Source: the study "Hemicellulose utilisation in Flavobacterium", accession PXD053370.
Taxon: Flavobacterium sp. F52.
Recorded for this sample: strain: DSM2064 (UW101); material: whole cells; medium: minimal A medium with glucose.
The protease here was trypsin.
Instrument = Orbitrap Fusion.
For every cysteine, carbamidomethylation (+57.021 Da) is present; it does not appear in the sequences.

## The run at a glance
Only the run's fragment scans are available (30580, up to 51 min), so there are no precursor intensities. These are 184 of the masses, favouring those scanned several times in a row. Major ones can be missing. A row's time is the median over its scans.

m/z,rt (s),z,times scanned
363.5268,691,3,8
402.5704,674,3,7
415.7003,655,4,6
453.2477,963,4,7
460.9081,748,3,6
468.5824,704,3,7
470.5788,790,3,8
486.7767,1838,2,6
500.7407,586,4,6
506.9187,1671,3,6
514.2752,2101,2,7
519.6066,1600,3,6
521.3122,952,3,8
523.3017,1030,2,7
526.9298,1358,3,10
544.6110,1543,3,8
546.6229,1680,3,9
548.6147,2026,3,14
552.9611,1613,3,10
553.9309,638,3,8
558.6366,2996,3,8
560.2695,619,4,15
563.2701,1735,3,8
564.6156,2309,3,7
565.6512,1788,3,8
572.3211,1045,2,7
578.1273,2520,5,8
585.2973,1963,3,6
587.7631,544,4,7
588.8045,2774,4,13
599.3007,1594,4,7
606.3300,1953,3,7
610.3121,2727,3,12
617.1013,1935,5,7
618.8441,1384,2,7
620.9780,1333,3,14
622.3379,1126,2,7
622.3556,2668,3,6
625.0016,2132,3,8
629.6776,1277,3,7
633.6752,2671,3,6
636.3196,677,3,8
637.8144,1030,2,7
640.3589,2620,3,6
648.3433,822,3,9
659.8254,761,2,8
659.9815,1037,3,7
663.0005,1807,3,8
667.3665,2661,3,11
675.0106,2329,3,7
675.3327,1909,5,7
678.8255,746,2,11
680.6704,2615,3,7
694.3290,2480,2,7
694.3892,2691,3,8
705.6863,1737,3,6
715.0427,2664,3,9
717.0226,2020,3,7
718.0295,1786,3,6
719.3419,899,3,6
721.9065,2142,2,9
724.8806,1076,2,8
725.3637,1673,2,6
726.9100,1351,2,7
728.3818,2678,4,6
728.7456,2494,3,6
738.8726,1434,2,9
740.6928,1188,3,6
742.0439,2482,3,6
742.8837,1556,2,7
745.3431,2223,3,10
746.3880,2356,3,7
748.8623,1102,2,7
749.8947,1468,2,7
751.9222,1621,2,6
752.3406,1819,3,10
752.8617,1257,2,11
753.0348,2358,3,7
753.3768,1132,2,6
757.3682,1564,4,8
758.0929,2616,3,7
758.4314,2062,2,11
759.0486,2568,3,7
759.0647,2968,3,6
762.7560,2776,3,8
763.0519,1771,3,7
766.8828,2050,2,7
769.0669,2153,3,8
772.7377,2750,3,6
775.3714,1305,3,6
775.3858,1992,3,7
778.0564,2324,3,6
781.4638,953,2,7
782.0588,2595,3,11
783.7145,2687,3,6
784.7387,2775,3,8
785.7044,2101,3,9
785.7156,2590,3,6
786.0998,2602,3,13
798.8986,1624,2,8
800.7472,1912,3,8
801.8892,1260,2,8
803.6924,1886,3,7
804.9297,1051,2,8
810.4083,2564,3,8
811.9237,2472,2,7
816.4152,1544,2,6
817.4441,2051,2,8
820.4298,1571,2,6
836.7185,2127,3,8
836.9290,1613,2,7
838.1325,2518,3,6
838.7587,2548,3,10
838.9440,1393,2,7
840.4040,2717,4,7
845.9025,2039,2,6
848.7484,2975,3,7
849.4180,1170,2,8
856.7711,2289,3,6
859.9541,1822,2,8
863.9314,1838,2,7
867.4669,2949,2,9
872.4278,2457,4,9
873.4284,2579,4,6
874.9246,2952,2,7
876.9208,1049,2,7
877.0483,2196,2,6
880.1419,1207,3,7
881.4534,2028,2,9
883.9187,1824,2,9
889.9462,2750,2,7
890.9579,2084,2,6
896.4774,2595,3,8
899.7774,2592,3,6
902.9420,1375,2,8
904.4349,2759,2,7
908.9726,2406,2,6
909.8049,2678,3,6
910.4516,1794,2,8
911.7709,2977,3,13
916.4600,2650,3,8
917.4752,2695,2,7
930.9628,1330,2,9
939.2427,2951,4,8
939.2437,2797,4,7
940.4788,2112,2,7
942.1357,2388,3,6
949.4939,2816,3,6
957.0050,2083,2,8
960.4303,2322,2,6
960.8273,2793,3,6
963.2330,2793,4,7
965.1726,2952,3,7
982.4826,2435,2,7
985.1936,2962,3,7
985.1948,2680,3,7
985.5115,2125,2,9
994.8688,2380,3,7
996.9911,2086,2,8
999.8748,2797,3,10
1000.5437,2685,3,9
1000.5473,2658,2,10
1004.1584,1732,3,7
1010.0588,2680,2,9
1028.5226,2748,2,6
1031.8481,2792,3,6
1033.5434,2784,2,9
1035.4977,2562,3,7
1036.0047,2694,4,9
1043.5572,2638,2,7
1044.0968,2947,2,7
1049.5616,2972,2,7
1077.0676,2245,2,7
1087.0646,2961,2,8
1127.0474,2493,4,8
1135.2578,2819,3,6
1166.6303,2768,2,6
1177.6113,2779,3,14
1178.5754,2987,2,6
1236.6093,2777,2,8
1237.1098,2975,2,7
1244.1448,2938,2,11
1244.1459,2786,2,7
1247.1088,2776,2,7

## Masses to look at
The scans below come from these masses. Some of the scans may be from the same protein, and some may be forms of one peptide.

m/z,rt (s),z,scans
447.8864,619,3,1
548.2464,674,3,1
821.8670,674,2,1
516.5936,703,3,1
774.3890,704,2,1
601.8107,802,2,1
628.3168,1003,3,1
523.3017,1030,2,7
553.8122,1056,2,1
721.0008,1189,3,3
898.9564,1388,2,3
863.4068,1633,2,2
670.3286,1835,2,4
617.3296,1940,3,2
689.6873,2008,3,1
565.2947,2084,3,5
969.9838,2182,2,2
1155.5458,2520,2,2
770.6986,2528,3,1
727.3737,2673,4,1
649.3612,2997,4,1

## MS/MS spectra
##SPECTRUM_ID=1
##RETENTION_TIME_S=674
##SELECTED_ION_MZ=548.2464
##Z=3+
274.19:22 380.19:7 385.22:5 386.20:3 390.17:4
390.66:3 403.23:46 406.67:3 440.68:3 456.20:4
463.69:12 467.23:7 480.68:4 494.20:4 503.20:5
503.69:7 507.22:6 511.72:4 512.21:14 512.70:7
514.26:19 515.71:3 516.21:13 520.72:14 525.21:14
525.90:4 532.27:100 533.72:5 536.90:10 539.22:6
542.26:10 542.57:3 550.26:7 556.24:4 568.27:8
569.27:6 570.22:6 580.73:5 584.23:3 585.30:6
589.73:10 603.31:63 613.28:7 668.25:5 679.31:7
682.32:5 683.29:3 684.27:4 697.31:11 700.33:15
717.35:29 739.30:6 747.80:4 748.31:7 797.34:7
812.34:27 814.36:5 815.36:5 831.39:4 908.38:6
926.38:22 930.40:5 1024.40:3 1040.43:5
Best match: IEHSTEDNNAEEVR, probability 99%
Annotation:
274.19 y2+
403.23 y3+
532.27 y4+
603.31 y5+
717.35 y6+
831.39 y7+
380.19 b3+
467.23 b4+
568.27 b5+
697.31 b6+
812.34 b7+
406.67 b7++
926.38 b8+
463.69 b8++
1040.43 b9+
520.72 b9++
556.24 b10++
385.22 y3-H2O+
386.20 y3-NH3+
514.26 y4-H2O+
585.30 y5-H2O+
700.33 y6-NH3+
814.36 y7-NH3+
550.26 b5-H2O+
679.31 b6-H2O+
908.38 b8-H2O+
511.72 b9-H2O++
512.21 b9-NH3++
542.57 precursor-NH3+++

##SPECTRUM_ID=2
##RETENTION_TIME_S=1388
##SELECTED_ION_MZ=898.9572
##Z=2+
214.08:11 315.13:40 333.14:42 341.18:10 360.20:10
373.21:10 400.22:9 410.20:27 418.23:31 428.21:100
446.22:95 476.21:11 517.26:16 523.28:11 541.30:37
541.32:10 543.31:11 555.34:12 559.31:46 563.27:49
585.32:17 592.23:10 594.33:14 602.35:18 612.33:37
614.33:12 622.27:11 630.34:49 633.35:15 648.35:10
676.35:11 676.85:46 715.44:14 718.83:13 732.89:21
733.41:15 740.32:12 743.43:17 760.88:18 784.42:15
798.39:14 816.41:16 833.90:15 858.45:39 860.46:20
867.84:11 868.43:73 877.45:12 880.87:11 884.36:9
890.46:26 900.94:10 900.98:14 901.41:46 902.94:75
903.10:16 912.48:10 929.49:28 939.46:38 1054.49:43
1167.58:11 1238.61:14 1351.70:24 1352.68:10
Best match: SGSTIIAIDAPAHGQSSGK, probability 45%; SGSTIIALDAPAHGQSSGK, probability 45%
These differ only by I and L, which have the same mass.
Source protein: Pimeloyl-ACP methyl ester carboxylesterase (SAMN02927916_3726, A0ABY0M080, Flavobacterium anhuiense)
Annotation, assuming the first:
563.27 y6+
868.43 y9+
939.46 y10+
1054.49 y11+
1167.58 y12+
1238.61 y13+
1351.70 y14+
676.35 y14++
732.89 y15++
333.14 b4+
446.22 b5+
559.31 b6+
630.34 b7+
743.43 b8+
858.45 b9+
929.49 b10+
214.08 b3-H2O+
315.13 b4-H2O+
428.21 b5-H2O+
541.30 b6-H2O+
612.33 b7-H2O+
418.23 a5+
602.35 a7+
890.46 precursor-NH3++

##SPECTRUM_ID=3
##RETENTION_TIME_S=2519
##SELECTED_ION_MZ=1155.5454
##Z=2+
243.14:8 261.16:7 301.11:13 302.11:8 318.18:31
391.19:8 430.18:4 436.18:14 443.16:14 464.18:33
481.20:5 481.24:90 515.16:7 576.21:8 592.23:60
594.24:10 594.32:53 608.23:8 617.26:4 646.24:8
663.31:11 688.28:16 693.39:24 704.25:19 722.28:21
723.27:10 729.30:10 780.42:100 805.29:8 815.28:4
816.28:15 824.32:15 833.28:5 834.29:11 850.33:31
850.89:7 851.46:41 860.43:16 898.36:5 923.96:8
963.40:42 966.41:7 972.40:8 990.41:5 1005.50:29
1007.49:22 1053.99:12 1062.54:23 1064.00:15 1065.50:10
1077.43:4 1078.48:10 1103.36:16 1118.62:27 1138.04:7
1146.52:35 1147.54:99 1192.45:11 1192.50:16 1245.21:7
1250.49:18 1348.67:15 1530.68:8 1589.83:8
Best match: DANYQEEINDGPLASVLYGNK, probability 99%
Annotation:
261.16 y2+
318.18 y3+
481.24 y4+
594.32 y5+
693.39 y6+
780.42 y7+
851.46 y8+
1118.62 y11+
1589.83 y15+
923.96 y17++
1005.50 y18++
1062.54 y19++
301.11 b3+
464.18 b4+
592.23 b5+
850.33 b7+
963.40 b8+
1077.43 b9+
1530.68 b14+
1053.99 y19-NH3++
704.25 b6-NH3+
833.28 b7-NH3+
436.18 a4+
1146.52 precursor-H2O++

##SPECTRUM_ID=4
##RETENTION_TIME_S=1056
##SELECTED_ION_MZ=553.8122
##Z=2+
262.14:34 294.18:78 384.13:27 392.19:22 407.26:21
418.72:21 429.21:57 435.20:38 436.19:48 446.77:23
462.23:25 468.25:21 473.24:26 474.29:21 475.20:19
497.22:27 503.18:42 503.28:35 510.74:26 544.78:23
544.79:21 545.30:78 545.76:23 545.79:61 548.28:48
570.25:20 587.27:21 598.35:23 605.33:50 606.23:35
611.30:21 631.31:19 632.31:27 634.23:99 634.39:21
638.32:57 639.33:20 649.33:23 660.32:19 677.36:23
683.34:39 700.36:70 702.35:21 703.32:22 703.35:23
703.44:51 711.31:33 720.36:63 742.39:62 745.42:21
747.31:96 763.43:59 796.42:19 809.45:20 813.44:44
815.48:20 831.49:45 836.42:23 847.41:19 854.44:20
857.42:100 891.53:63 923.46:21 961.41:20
Best match: TNKENIIFK, probability 99%
Annotation:
294.18 y2+
407.26 y3+
634.39 y5+
763.43 y6+
891.53 y7+
503.28 y8++
473.24 b4+
587.27 b5+
700.36 b6+
813.44 b7+
745.42 y6-H2O+
570.25 b5-NH3+
683.34 b6-NH3+
796.42 b7-NH3+
545.30 precursor-NH3++
Likely interfering peptide: SYDHMLVDK (2+, m/z 554.26): y2+ 262.14, y4+ 474.29, b4+ 503.18, y5+ 605.33, b5+ 634.23, y6+ 742.39, b6+ 747.31, y7+ 857.42, b8+ 961.41

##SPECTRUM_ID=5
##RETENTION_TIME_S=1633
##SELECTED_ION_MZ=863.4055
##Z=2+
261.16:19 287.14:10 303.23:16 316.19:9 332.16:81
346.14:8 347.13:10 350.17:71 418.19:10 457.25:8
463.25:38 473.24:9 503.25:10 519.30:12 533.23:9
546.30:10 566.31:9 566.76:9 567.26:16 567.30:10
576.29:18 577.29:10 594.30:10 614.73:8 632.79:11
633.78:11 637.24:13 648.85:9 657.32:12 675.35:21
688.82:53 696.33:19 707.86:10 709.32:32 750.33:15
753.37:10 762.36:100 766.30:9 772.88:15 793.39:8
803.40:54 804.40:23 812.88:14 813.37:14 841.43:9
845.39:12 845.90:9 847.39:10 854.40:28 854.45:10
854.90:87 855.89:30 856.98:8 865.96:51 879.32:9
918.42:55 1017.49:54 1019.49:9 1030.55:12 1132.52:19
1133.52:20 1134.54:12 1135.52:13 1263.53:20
Best match: TTFLMDVDEQNEKR, probability 99%
Annotation:
546.30 y4+
803.40 y6+
918.42 y7+
1017.49 y8+
1132.52 y9+
566.76 y9++
688.82 y11++
762.36 y12++
812.88 y13++
350.17 b3+
463.25 b4+
594.30 b5+
709.32 b6+
332.16 b3-H2O+
854.40 precursor-H2O++
346.14 internal-MDV
1133.52 y9+ iso1

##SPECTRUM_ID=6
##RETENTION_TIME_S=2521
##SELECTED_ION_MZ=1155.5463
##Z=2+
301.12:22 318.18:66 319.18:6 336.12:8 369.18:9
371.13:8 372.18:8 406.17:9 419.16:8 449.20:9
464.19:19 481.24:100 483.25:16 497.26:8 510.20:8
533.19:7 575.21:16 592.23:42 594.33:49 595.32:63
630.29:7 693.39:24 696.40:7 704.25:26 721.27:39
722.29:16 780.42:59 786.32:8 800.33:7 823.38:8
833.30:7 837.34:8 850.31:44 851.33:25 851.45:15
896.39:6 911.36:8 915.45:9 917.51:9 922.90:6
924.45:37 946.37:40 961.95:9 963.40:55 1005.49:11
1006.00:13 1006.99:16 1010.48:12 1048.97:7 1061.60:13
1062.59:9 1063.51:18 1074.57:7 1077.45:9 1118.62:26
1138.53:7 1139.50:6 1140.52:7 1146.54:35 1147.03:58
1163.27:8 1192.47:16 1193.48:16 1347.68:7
Same precursor as scan 3 and at about the same time. The peaks in common include that scan's y3+, y4+, y5+, y6+, y7+, y8+, y11+ and y18++.
Best match: DANYQEEINDGPLASVLYGNK, probability 99%
Annotation:
318.18 y3+
481.24 y4+
594.33 y5+
693.39 y6+
780.42 y7+
851.45 y8+
1061.60 y10+
1118.62 y11+
1347.68 y13+
1005.49 y18++
301.12 b3+
592.23 b5+
721.27 b6+
850.31 b7+
963.40 b8+
1077.45 b9+
1192.47 b10+
915.45 y17-NH3++
575.21 b5-NH3+
704.25 b6-NH3+
833.30 b7-NH3+
946.37 b8-NH3+
1146.54 precursor-H2O++
1147.03 precursor-NH3++
372.18 internal-EEI
406.17 internal-NYQ
1193.48 b10+ iso1

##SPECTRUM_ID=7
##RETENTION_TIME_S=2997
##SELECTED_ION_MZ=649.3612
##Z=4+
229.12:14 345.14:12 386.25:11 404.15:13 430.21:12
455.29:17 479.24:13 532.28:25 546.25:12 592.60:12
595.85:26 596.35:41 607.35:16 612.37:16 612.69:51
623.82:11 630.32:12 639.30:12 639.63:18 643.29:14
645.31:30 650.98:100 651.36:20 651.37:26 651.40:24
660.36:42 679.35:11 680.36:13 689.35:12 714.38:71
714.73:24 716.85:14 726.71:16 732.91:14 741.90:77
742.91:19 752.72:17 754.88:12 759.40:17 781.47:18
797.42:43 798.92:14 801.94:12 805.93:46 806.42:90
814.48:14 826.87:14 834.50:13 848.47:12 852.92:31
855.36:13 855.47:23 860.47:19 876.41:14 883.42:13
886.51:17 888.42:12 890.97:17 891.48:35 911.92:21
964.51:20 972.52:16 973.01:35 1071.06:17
Best match: LILDPVYAVQYEAGVKVEAFNKK, probability 90%
Annotation:
607.35 y5+
595.85 y11++
660.36 y12++
741.90 y13++
805.93 y14++
855.47 y15++
890.97 y16++
972.52 y17++
455.29 b4+
651.40 b6+
814.48 b7+
651.36 y12-H2O++
732.91 y13-H2O++
797.42 y14-NH3++
891.48 y16++ iso1
973.01 y17++ iso1

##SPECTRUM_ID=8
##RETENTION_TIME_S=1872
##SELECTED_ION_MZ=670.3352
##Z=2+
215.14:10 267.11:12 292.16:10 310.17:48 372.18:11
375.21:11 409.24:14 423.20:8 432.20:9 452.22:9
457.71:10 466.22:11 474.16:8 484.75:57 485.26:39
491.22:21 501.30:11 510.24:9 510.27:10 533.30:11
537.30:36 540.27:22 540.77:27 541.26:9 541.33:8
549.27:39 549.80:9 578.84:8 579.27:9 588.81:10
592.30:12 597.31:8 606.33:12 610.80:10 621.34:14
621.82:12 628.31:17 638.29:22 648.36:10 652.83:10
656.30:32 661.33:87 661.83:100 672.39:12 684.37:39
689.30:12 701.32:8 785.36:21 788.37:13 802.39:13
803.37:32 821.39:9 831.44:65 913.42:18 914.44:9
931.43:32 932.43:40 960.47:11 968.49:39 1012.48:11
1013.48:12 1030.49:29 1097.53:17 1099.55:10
Best match: EIEHFFQVYK, probability 99%
Source protein: Inorganic pyrophosphatase (ppa, A0A444W3E8, Flavobacterium anhuiense)
Annotation:
310.17 y2+
409.24 y3+
537.30 y4+
684.37 y5+
831.44 y6+
968.49 y7+
484.75 y7++
1097.53 y8+
549.27 y8++
372.18 b3+
656.30 b5+
803.37 b6+
931.43 b7+
466.22 b7++
1030.49 b8+
292.16 y2-H2O+
540.27 y8-H2O++
597.31 y9-NH3++
491.22 b4-H2O+
638.29 b5-H2O+
785.36 b6-H2O+
913.42 b7-H2O+
1012.48 b8-H2O+
1013.48 b8-NH3+
628.31 a5+
661.33 precursor-H2O++
661.83 precursor-NH3++
267.11 internal-EH
540.77 y8-H2O++ iso1

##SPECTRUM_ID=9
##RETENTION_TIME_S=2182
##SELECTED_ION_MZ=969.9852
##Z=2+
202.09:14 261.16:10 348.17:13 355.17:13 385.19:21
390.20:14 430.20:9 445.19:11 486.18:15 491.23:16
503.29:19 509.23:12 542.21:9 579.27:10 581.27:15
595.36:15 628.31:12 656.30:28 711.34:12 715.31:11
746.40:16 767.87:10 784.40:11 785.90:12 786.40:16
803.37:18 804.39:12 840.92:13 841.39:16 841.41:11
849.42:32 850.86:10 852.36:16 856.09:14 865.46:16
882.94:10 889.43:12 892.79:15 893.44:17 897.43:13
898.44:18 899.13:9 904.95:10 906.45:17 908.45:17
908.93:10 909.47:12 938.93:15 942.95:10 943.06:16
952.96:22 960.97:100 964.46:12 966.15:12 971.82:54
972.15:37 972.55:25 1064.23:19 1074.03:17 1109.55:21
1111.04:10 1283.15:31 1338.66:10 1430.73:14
Compared with scan 8, the neutral mass is about 599.30 Da heavier. The peaks in common include scan 8's b5+ and b6+. Shifted by that mass, divided by the ion's charge: that scan's y2+ to 909.47 (y7+ here), y6+ to 1430.73 (y11+ here), y7++ to 784.40 (y12++ here).
Best match: EIEHFFQVYKDLENK, probability 99%
Source protein: Inorganic pyrophosphatase (ppa, A0A444W3E8, Flavobacterium anhuiense)
Annotation:
261.16 y2+
390.20 y3+
503.29 y4+
746.40 y6+
909.47 y7+
1430.73 y11+
784.40 y12++
509.23 b4+
656.30 b5+
803.37 b6+
491.23 b4-H2O+
628.31 a5+
960.97 precursor-H2O++

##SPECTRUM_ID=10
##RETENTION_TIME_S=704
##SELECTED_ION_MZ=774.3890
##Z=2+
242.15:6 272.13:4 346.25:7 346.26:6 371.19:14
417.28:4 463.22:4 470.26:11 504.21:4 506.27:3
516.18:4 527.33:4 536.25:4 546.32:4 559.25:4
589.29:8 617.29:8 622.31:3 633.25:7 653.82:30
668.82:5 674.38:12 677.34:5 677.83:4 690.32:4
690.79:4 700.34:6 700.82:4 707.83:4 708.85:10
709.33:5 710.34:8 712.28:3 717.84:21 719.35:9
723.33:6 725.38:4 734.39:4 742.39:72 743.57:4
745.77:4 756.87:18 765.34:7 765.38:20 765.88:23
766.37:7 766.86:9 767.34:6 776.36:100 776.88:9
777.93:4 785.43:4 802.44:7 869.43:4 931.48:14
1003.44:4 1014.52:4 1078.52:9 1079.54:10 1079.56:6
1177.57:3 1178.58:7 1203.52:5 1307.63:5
Best match: LQEVM(ox)EQQEAAKK, probability 99%
Annotation:
417.28 y4+
546.32 y5+
674.38 y6+
802.44 y7+
931.48 y8+
1078.52 y9+
1177.57 y10+
589.29 y10++
653.82 y11++
717.84 y12++
242.15 b2+
371.19 b3+
470.26 b4+
617.29 b5+
1014.52 y9-CH4SO+
708.85 y12-H2O++
709.33 y12-NH3++
742.39 precursor-CH4SO++
765.38 precursor-H2O++
765.88 precursor-NH3++
272.13 internal-EAA
504.21 internal-QEVM(ox)

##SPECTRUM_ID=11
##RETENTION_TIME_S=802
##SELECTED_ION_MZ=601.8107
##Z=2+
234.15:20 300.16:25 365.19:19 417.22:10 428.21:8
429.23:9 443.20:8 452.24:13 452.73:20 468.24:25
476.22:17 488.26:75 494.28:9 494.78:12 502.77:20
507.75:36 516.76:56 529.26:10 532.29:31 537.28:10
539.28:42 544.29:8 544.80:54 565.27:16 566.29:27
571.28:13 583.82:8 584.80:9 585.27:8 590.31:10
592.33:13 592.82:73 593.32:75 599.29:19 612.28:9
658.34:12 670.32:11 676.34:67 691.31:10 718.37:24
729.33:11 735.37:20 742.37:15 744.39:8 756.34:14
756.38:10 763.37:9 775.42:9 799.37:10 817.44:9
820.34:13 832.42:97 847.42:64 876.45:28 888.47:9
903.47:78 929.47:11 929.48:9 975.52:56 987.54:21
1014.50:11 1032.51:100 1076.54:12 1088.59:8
Best match: AVEAGVHAYASK, probability 99%
Source protein: 3-hydroxy-3-methylglutaryl coenzyme A reductase (mvaA, A0A437UCN3, Flavobacterium columnare)
Annotation:
234.15 y2+
468.24 y4+
539.28 y5+
676.34 y6+
775.42 y7+
832.42 y8+
903.47 y9+
452.24 y9++
1032.51 y10+
516.76 y10++
566.29 y11++
300.16 b3+
428.21 b5+
735.37 b8+
658.34 y6-H2O+
1014.50 y10-H2O+
507.75 y10-H2O++
365.19 internal-AGVH
443.20 internal-HAYA

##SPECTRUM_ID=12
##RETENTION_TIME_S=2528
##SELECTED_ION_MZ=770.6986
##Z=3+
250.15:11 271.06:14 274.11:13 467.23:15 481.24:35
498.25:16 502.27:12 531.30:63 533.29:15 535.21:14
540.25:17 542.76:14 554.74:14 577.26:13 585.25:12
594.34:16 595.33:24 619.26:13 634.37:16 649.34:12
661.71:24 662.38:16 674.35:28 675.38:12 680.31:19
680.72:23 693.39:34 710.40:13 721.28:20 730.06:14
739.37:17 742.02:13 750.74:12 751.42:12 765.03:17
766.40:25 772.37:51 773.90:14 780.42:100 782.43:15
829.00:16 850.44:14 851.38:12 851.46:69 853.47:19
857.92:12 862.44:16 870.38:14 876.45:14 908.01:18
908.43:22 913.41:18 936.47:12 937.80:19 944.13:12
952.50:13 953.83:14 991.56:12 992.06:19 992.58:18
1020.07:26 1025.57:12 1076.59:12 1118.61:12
Same neutral mass as scan 3, in a different charge state and at about the same time. The peaks in common include scan 3's y4+, y6+, y7+, y8+ and y11+.
Best match: DANYQEEINDGPLASVLYGNK, probability 90%
Annotation:
481.24 y4+
693.39 y6+
780.42 y7+
851.46 y8+
531.30 y10++
1118.61 y11+
674.35 y13++
721.28 b6+
535.21 internal-NYQE

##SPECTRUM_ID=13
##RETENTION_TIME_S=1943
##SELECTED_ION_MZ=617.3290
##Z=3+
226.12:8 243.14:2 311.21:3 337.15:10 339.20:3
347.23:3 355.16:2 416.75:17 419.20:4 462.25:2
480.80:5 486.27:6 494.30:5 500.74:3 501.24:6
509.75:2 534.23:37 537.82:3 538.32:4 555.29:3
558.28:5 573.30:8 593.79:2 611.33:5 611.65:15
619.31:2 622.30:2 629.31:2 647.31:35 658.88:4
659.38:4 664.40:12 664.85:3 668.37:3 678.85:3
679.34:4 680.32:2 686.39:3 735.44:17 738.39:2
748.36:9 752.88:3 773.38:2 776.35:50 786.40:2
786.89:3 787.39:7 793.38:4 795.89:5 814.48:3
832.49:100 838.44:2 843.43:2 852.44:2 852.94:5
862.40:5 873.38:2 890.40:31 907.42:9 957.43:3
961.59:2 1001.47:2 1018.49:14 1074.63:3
Best match: RFDDIENKPAGLFSIK, probability 99%
Source protein: Inorganic pyrophosphatase (ppa, A0A444W3E8, Flavobacterium anhuiense)
Annotation:
347.23 y3+
494.30 y4+
664.40 y6+
735.44 y7+
832.49 y8+
416.75 y8++
480.80 y9++
1074.63 y10+
537.82 y10++
658.88 y12++
419.20 b3+
534.23 b4+
647.31 b5+
776.35 b6+
890.40 b7+
1018.49 b8+
509.75 b8++
558.28 b9++
593.79 b10++
622.30 b11++
678.85 b12++
795.89 b14++
852.44 b15++
814.48 y8-H2O+
838.44 y15-H2O++
629.31 b5-H2O+
873.38 b7-NH3+
1001.47 b8-NH3+
500.74 b8-H2O++
501.24 b8-NH3++
786.89 b14-H2O++
787.39 b14-NH3++
843.43 b15-H2O++
748.36 a6+
862.40 a7+
611.33 precursor-H2O+++
611.65 precursor-NH3+++
226.12 internal-PAG
243.14 internal-NK
339.20 internal-PAGL
486.27 internal-PAGLF
573.30 internal-PAGLFS
659.38 y12++ iso1

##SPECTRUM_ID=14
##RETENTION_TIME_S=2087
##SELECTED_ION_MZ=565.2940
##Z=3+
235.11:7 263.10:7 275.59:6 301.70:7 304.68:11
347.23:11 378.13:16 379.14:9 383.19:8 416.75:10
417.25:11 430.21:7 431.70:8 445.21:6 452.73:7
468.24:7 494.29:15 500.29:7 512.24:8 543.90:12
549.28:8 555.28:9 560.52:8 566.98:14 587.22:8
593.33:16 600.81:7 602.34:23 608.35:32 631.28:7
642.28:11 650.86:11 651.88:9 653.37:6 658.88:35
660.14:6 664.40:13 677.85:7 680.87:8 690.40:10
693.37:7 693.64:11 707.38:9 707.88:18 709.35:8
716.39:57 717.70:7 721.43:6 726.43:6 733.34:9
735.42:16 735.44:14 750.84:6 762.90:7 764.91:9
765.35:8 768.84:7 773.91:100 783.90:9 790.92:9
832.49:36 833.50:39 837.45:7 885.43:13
Against scan 13, the neutral mass is about 156.11 Da lighter. Shared peaks include that scan's y3+, y4+, y6+, y7+, y8+, y8++ and y12++. Moved by the same mass, divided by the ion's charge: scan 13's b3+ to 263.10 (b2+ here), b4+ to 378.13 (b3+ here), b8++ to 431.70 (b7++ here).
Best match: FDDIENKPAGLFSIK, probability 99%
Source protein: Inorganic pyrophosphatase (ppa, A0A444W3E8, Flavobacterium anhuiense)
Annotation:
347.23 y3+
494.29 y4+
664.40 y6+
735.44 y7+
832.49 y8+
416.75 y8++
602.34 y11++
658.88 y12++
716.39 y13++
773.91 y14++
263.10 b2+
378.13 b3+
431.70 b7++
593.33 y11-H2O++
707.38 y13-H2O++
707.88 y13-NH3++
764.91 y14-H2O++

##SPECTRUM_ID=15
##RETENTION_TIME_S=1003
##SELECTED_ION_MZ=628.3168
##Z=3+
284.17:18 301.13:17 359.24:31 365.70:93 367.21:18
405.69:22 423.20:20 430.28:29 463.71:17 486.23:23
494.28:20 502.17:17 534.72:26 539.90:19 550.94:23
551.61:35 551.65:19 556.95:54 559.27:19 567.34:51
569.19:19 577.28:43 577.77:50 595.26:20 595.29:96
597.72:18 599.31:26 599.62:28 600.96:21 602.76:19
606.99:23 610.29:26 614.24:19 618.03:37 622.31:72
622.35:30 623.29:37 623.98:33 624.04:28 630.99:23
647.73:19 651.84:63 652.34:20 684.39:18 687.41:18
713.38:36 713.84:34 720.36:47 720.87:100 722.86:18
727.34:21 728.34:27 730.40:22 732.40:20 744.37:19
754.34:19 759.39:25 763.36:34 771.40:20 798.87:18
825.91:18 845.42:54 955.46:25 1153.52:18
Best match: VDQTHKESIDYHAALR, probability 90%
Annotation:
359.24 y3+
430.28 y4+
567.34 y5+
284.17 y5++
730.40 y6+
365.70 y6++
845.42 y7+
651.84 y11++
720.36 y12++
556.95 y14+++
577.28 b10++
727.34 b12++
713.38 y6-NH3+
825.91 y14-H2O++
754.34 b13-NH3++
622.31 precursor-H2O+++
367.21 internal-THK
577.77 b10++ iso1

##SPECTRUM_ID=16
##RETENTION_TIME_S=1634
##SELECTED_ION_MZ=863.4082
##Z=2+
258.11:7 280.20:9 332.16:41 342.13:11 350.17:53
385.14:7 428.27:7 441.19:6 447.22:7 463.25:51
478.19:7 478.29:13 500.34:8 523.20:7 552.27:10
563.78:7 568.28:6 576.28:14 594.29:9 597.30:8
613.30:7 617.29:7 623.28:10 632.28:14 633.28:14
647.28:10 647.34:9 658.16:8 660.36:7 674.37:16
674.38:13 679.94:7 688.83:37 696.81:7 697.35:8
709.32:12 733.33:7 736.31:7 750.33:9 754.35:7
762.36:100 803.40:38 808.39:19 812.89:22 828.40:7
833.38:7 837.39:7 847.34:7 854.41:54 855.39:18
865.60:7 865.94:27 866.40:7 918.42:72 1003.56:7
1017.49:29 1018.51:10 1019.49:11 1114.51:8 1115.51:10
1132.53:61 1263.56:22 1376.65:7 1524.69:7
Same precursor as scan 5 and at about the same time. Shared peaks include scan 5's b6+, y6+, y7+, y8+, y9+, y11++, y12++ and y13++.
Best match: TTFLMDVDEQNEKR, probability 99%
Annotation:
674.37 y5+
803.40 y6+
918.42 y7+
1017.49 y8+
1132.53 y9+
1263.56 y10+
632.28 y10++
1376.65 y11+
688.83 y11++
762.36 y12++
812.89 y13++
350.17 b3+
463.25 b4+
594.29 b5+
709.32 b6+
808.39 b7+
1114.51 y9-H2O+
1115.51 y9-NH3+
623.28 y10-H2O++
332.16 b3-H2O+
576.28 b5-H2O+
854.41 precursor-H2O++
258.11 internal-EQ

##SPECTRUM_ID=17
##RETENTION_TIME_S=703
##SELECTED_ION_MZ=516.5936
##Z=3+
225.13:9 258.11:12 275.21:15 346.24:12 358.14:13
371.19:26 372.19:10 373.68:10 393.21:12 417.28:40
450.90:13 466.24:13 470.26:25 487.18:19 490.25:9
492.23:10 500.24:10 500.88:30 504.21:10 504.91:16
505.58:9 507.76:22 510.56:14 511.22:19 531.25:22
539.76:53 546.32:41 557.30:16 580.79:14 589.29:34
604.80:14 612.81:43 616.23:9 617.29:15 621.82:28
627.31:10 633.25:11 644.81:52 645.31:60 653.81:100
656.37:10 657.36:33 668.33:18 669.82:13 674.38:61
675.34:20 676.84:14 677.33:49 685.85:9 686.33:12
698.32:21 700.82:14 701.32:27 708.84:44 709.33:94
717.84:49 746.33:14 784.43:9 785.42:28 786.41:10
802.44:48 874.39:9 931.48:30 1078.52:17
The same neutral mass as scan 10, at another charge and at about the same time. The peaks in common include scan 10's y5+, y6+, y7+, y8+, y9+, y10++, y11++ and y12++.
Best match: LQEVM(ox)EQQEAAKK, probability 99%
Annotation:
275.21 y2+
346.24 y3+
417.28 y4+
546.32 y5+
674.38 y6+
802.44 y7+
931.48 y8+
466.24 y8++
1078.52 y9+
539.76 y9++
589.29 y10++
653.81 y11++
717.84 y12++
371.19 b3+
470.26 b4+
617.29 b5+
746.33 b6+
874.39 b7+
656.37 y6-H2O+
657.36 y6-NH3+
784.43 y7-H2O+
785.42 y7-NH3+
393.21 y7-NH3++
507.76 y9-CH4SO++
531.25 y9-NH3++
557.30 y10-CH4SO++
580.79 y10-NH3++
621.82 y11-CH4SO++
644.81 y11-H2O++
645.31 y11-NH3++
685.85 y12-CH4SO++
708.84 y12-H2O++
709.33 y12-NH3++
225.13 b2-NH3+
258.11 internal-QE
504.21 internal-QEVM(ox)

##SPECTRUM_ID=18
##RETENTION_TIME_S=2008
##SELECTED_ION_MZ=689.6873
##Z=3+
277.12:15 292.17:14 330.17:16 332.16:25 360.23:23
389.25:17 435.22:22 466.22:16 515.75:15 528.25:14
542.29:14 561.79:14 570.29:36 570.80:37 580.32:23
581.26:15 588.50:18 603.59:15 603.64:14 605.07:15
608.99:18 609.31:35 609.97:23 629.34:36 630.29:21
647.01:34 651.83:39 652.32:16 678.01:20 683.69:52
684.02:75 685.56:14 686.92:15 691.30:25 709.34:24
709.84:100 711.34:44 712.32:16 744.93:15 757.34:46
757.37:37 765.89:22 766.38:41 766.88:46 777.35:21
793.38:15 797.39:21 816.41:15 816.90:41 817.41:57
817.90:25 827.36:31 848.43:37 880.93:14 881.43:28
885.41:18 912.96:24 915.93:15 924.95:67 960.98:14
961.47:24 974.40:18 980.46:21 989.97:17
Compared with scan 8, this peptide measures about 727.38 Da heavier. Recurring here: scan 8's b7++. Shifted by that mass, divided by the ion's charge: that scan's y7++ to 848.43 (y13++ here), y8++ to 912.96 (y14++ here).
Best match: EIEHFFQVYKDLENKK, probability 90%
Source protein: Inorganic pyrophosphatase (ppa, A0A444W3E8, Flavobacterium anhuiense)
Annotation:
389.25 y3+
848.43 y13++
912.96 y14++
466.22 b7++
515.75 b8++
960.98 b15++
652.32 b10-H2O++
709.84 b11-H2O++
766.38 b12-H2O++
766.88 b12-NH3++
683.69 precursor-H2O+++
684.02 precursor-NH3+++
Likely interfering peptide: IEGAGMAFESETIDYGTIAHNADGKR (4+, m/z 689.07): y3+ 360.23, b7+ 630.29, b8+ 777.35, y7+ 797.39

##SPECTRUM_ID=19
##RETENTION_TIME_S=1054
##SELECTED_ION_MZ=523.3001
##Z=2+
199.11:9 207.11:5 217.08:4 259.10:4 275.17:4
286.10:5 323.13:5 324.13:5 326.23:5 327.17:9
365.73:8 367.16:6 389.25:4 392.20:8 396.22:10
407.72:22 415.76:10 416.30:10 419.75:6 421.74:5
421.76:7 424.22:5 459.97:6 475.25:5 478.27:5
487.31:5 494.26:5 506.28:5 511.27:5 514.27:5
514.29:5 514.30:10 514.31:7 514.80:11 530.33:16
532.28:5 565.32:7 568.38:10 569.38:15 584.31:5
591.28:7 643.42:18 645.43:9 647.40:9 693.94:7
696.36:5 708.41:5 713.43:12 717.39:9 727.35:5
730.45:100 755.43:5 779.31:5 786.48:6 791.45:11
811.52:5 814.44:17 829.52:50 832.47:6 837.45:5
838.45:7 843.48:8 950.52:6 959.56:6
Best match: SEVSLNIKR, probability 99%
Annotation:
416.30 y3+
530.33 y4+
643.42 y5+
730.45 y6+
365.73 y6++
829.52 y7+
217.08 b2+
713.43 y6-NH3+
811.52 y7-H2O+
514.30 precursor-H2O++
514.80 precursor-NH3++

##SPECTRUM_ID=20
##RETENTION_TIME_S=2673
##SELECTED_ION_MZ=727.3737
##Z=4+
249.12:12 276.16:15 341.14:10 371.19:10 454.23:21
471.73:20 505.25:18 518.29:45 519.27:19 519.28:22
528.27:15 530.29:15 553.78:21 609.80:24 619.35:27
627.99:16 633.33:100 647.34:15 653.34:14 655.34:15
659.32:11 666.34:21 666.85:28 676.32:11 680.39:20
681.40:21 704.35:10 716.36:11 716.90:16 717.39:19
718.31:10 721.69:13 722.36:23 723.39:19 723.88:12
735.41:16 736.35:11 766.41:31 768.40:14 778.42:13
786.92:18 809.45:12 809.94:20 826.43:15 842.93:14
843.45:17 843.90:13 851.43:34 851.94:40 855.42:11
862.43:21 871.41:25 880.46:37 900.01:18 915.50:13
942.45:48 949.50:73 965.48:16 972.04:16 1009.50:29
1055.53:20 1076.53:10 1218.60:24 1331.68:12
Best match: FKEITFNEPVEQLLYLASEHIEEK, probability 99%
Annotation:
655.34 y5+
871.41 y7+
942.45 y8+
471.73 y8++
1055.53 y9+
528.27 y9++
1218.60 y10+
609.80 y10++
1331.68 y11+
666.34 y11++
786.92 y13++
851.43 y14++
949.50 y16++
633.33 y16+++
518.29 b4+
619.35 b5+
766.41 b6+
880.46 b7+
1009.50 b8+
505.25 b8++
553.78 b9++
519.27 y9-H2O++
842.93 y14-NH3++
659.32 b11-NH3++
249.12 internal-TF
341.14 internal-NEP
371.19 internal-EQL
454.23 internal-PVEQ
680.39 internal-PVEQLL
666.85 y11++ iso1
851.94 y14++ iso1

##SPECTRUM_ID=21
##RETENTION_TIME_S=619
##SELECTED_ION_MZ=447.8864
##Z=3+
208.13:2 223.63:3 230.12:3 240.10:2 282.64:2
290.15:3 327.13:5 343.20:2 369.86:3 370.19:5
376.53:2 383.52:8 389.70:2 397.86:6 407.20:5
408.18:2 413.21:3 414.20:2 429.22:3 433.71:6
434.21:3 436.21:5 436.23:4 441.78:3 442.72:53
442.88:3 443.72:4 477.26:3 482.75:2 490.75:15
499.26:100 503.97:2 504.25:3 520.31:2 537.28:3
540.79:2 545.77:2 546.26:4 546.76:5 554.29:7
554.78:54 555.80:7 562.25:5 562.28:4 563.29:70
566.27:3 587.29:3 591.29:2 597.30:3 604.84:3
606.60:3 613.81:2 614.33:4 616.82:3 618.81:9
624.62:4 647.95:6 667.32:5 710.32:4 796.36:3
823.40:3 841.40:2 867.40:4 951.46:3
Best match: DTQIAETHRDR, probability 99%
Annotation:
290.15 y2+
223.63 y3++
407.20 y6++
442.72 y7++
499.26 y8++
563.29 y9++
613.81 y10++
429.22 y3-NH3+
566.27 y4-NH3+
667.32 y5-NH3+
796.36 y6-NH3+
867.40 y7-NH3+
433.71 y7-H2O++
434.21 y7-NH3++
490.75 y8-NH3++
554.29 y9-H2O++
554.78 y9-NH3++
327.13 b3-H2O+
343.20 internal-TQI

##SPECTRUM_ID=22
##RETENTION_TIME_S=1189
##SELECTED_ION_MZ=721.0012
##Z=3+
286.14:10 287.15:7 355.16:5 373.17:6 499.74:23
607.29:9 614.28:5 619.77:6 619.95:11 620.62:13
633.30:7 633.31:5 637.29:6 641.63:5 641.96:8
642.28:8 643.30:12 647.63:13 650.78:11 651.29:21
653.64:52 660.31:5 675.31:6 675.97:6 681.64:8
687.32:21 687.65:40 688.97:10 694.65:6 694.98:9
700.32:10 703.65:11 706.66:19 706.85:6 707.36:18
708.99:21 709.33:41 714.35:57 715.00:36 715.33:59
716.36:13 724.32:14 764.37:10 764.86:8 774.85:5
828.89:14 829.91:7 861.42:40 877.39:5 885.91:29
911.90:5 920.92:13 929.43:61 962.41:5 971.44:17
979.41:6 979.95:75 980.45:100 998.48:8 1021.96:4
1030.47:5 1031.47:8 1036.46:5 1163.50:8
Best match: TTTSNEDKASQHFTYFQR, probability 99%
Annotation:
714.35 y5+
861.42 y6+
998.48 y7+
499.74 y7++
607.29 y9++
706.85 y11++
764.37 y12++
828.89 y13++
885.91 y14++
929.43 y15++
619.95 y15+++
979.95 y16++
653.64 y16+++
1030.47 y17++
687.32 y17+++
877.39 b8+
1163.50 b11+
650.78 b12++
724.32 b13++
774.85 b14++
971.44 y16-NH3++
1021.96 y17-NH3++
286.14 b3-H2O+
373.17 b4-H2O+
642.28 b12-NH3++
920.92 b16-H2O++
715.00 precursor-H2O+++
715.33 precursor-NH3+++
687.65 y17+++ iso1
980.45 y16++ iso1

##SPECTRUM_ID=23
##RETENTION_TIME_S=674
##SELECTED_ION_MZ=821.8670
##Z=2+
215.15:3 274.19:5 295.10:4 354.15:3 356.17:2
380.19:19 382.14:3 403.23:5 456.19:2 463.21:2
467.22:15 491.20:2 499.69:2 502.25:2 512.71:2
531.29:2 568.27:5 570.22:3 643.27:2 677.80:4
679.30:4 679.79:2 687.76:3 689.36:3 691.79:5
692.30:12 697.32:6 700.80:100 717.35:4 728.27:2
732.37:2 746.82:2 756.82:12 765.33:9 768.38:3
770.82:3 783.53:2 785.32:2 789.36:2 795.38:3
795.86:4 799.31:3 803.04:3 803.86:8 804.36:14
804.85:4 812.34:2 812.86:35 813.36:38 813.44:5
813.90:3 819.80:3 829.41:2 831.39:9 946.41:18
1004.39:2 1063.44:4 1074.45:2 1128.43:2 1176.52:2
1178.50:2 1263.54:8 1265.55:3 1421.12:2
The same neutral mass as scan 1, at another charge and at about the same time. Recurring here: that scan's b4+, b5+, b6+, b7+, y2+, y3+, y6+ and y7+.
Best match: IEHSTEDNNAEEVR, probability 99%
Annotation:
274.19 y2+
403.23 y3+
717.35 y6+
831.39 y7+
946.41 y8+
1176.52 y10+
1263.54 y11+
700.80 y12++
765.33 y13++
380.19 b3+
467.22 b4+
568.27 b5+
697.32 b6+
812.34 b7+
691.79 y12-H2O++
692.30 y12-NH3++
756.82 y13-NH3++
679.30 b6-H2O+
812.86 precursor-H2O++
813.36 precursor-NH3++

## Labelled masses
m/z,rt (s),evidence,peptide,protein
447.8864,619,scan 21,DTQIAETHRDR,-
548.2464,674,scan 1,IEHSTEDNNAEEVR,-
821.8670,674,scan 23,IEHSTEDNNAEEVR,-
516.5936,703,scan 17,LQEVM(ox)EQQEAAKK,-
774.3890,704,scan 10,LQEVM(ox)EQQEAAKK,-
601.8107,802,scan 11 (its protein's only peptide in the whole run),AVEAGVHAYASK,mvaA (rests on one peptide)
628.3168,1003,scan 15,VDQTHKESIDYHAALR,-
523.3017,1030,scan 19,SEVSLNIKR,-
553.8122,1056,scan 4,TNKENIIFK,-
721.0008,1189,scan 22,TTTSNEDKASQHFTYFQR,-
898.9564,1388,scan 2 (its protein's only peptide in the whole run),SGSTIIAIDAPAHGQSSGK (I or L uncertain),Pimeloyl-ACP methyl ester carboxylesterase (A0ABY0M080) (rests on one peptide)
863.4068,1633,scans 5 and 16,TTFLMDVDEQNEKR,-
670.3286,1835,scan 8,EIEHFFQVYK,ppa
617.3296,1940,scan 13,RFDDIENKPAGLFSIK,ppa
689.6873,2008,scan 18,EIEHFFQVYKDLENKK,ppa
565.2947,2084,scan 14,FDDIENKPAGLFSIK,ppa
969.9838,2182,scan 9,EIEHFFQVYKDLENK,ppa
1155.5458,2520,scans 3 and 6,DANYQEEINDGPLASVLYGNK,-
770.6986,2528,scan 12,DANYQEEINDGPLASVLYGNK,-
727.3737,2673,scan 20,FKEITFNEPVEQLLYLASEHIEEK,-
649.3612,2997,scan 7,LILDPVYAVQYEAGVKVEAFNKK,-

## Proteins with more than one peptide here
- Scans 8, 9, 13, 14 and 18: 5 peptides of Inorganic pyrophosphatase (ppa, A0A444W3E8, Flavobacterium anhuiense). These scans cover residues 124-139 and 161-176 of its 176 residues.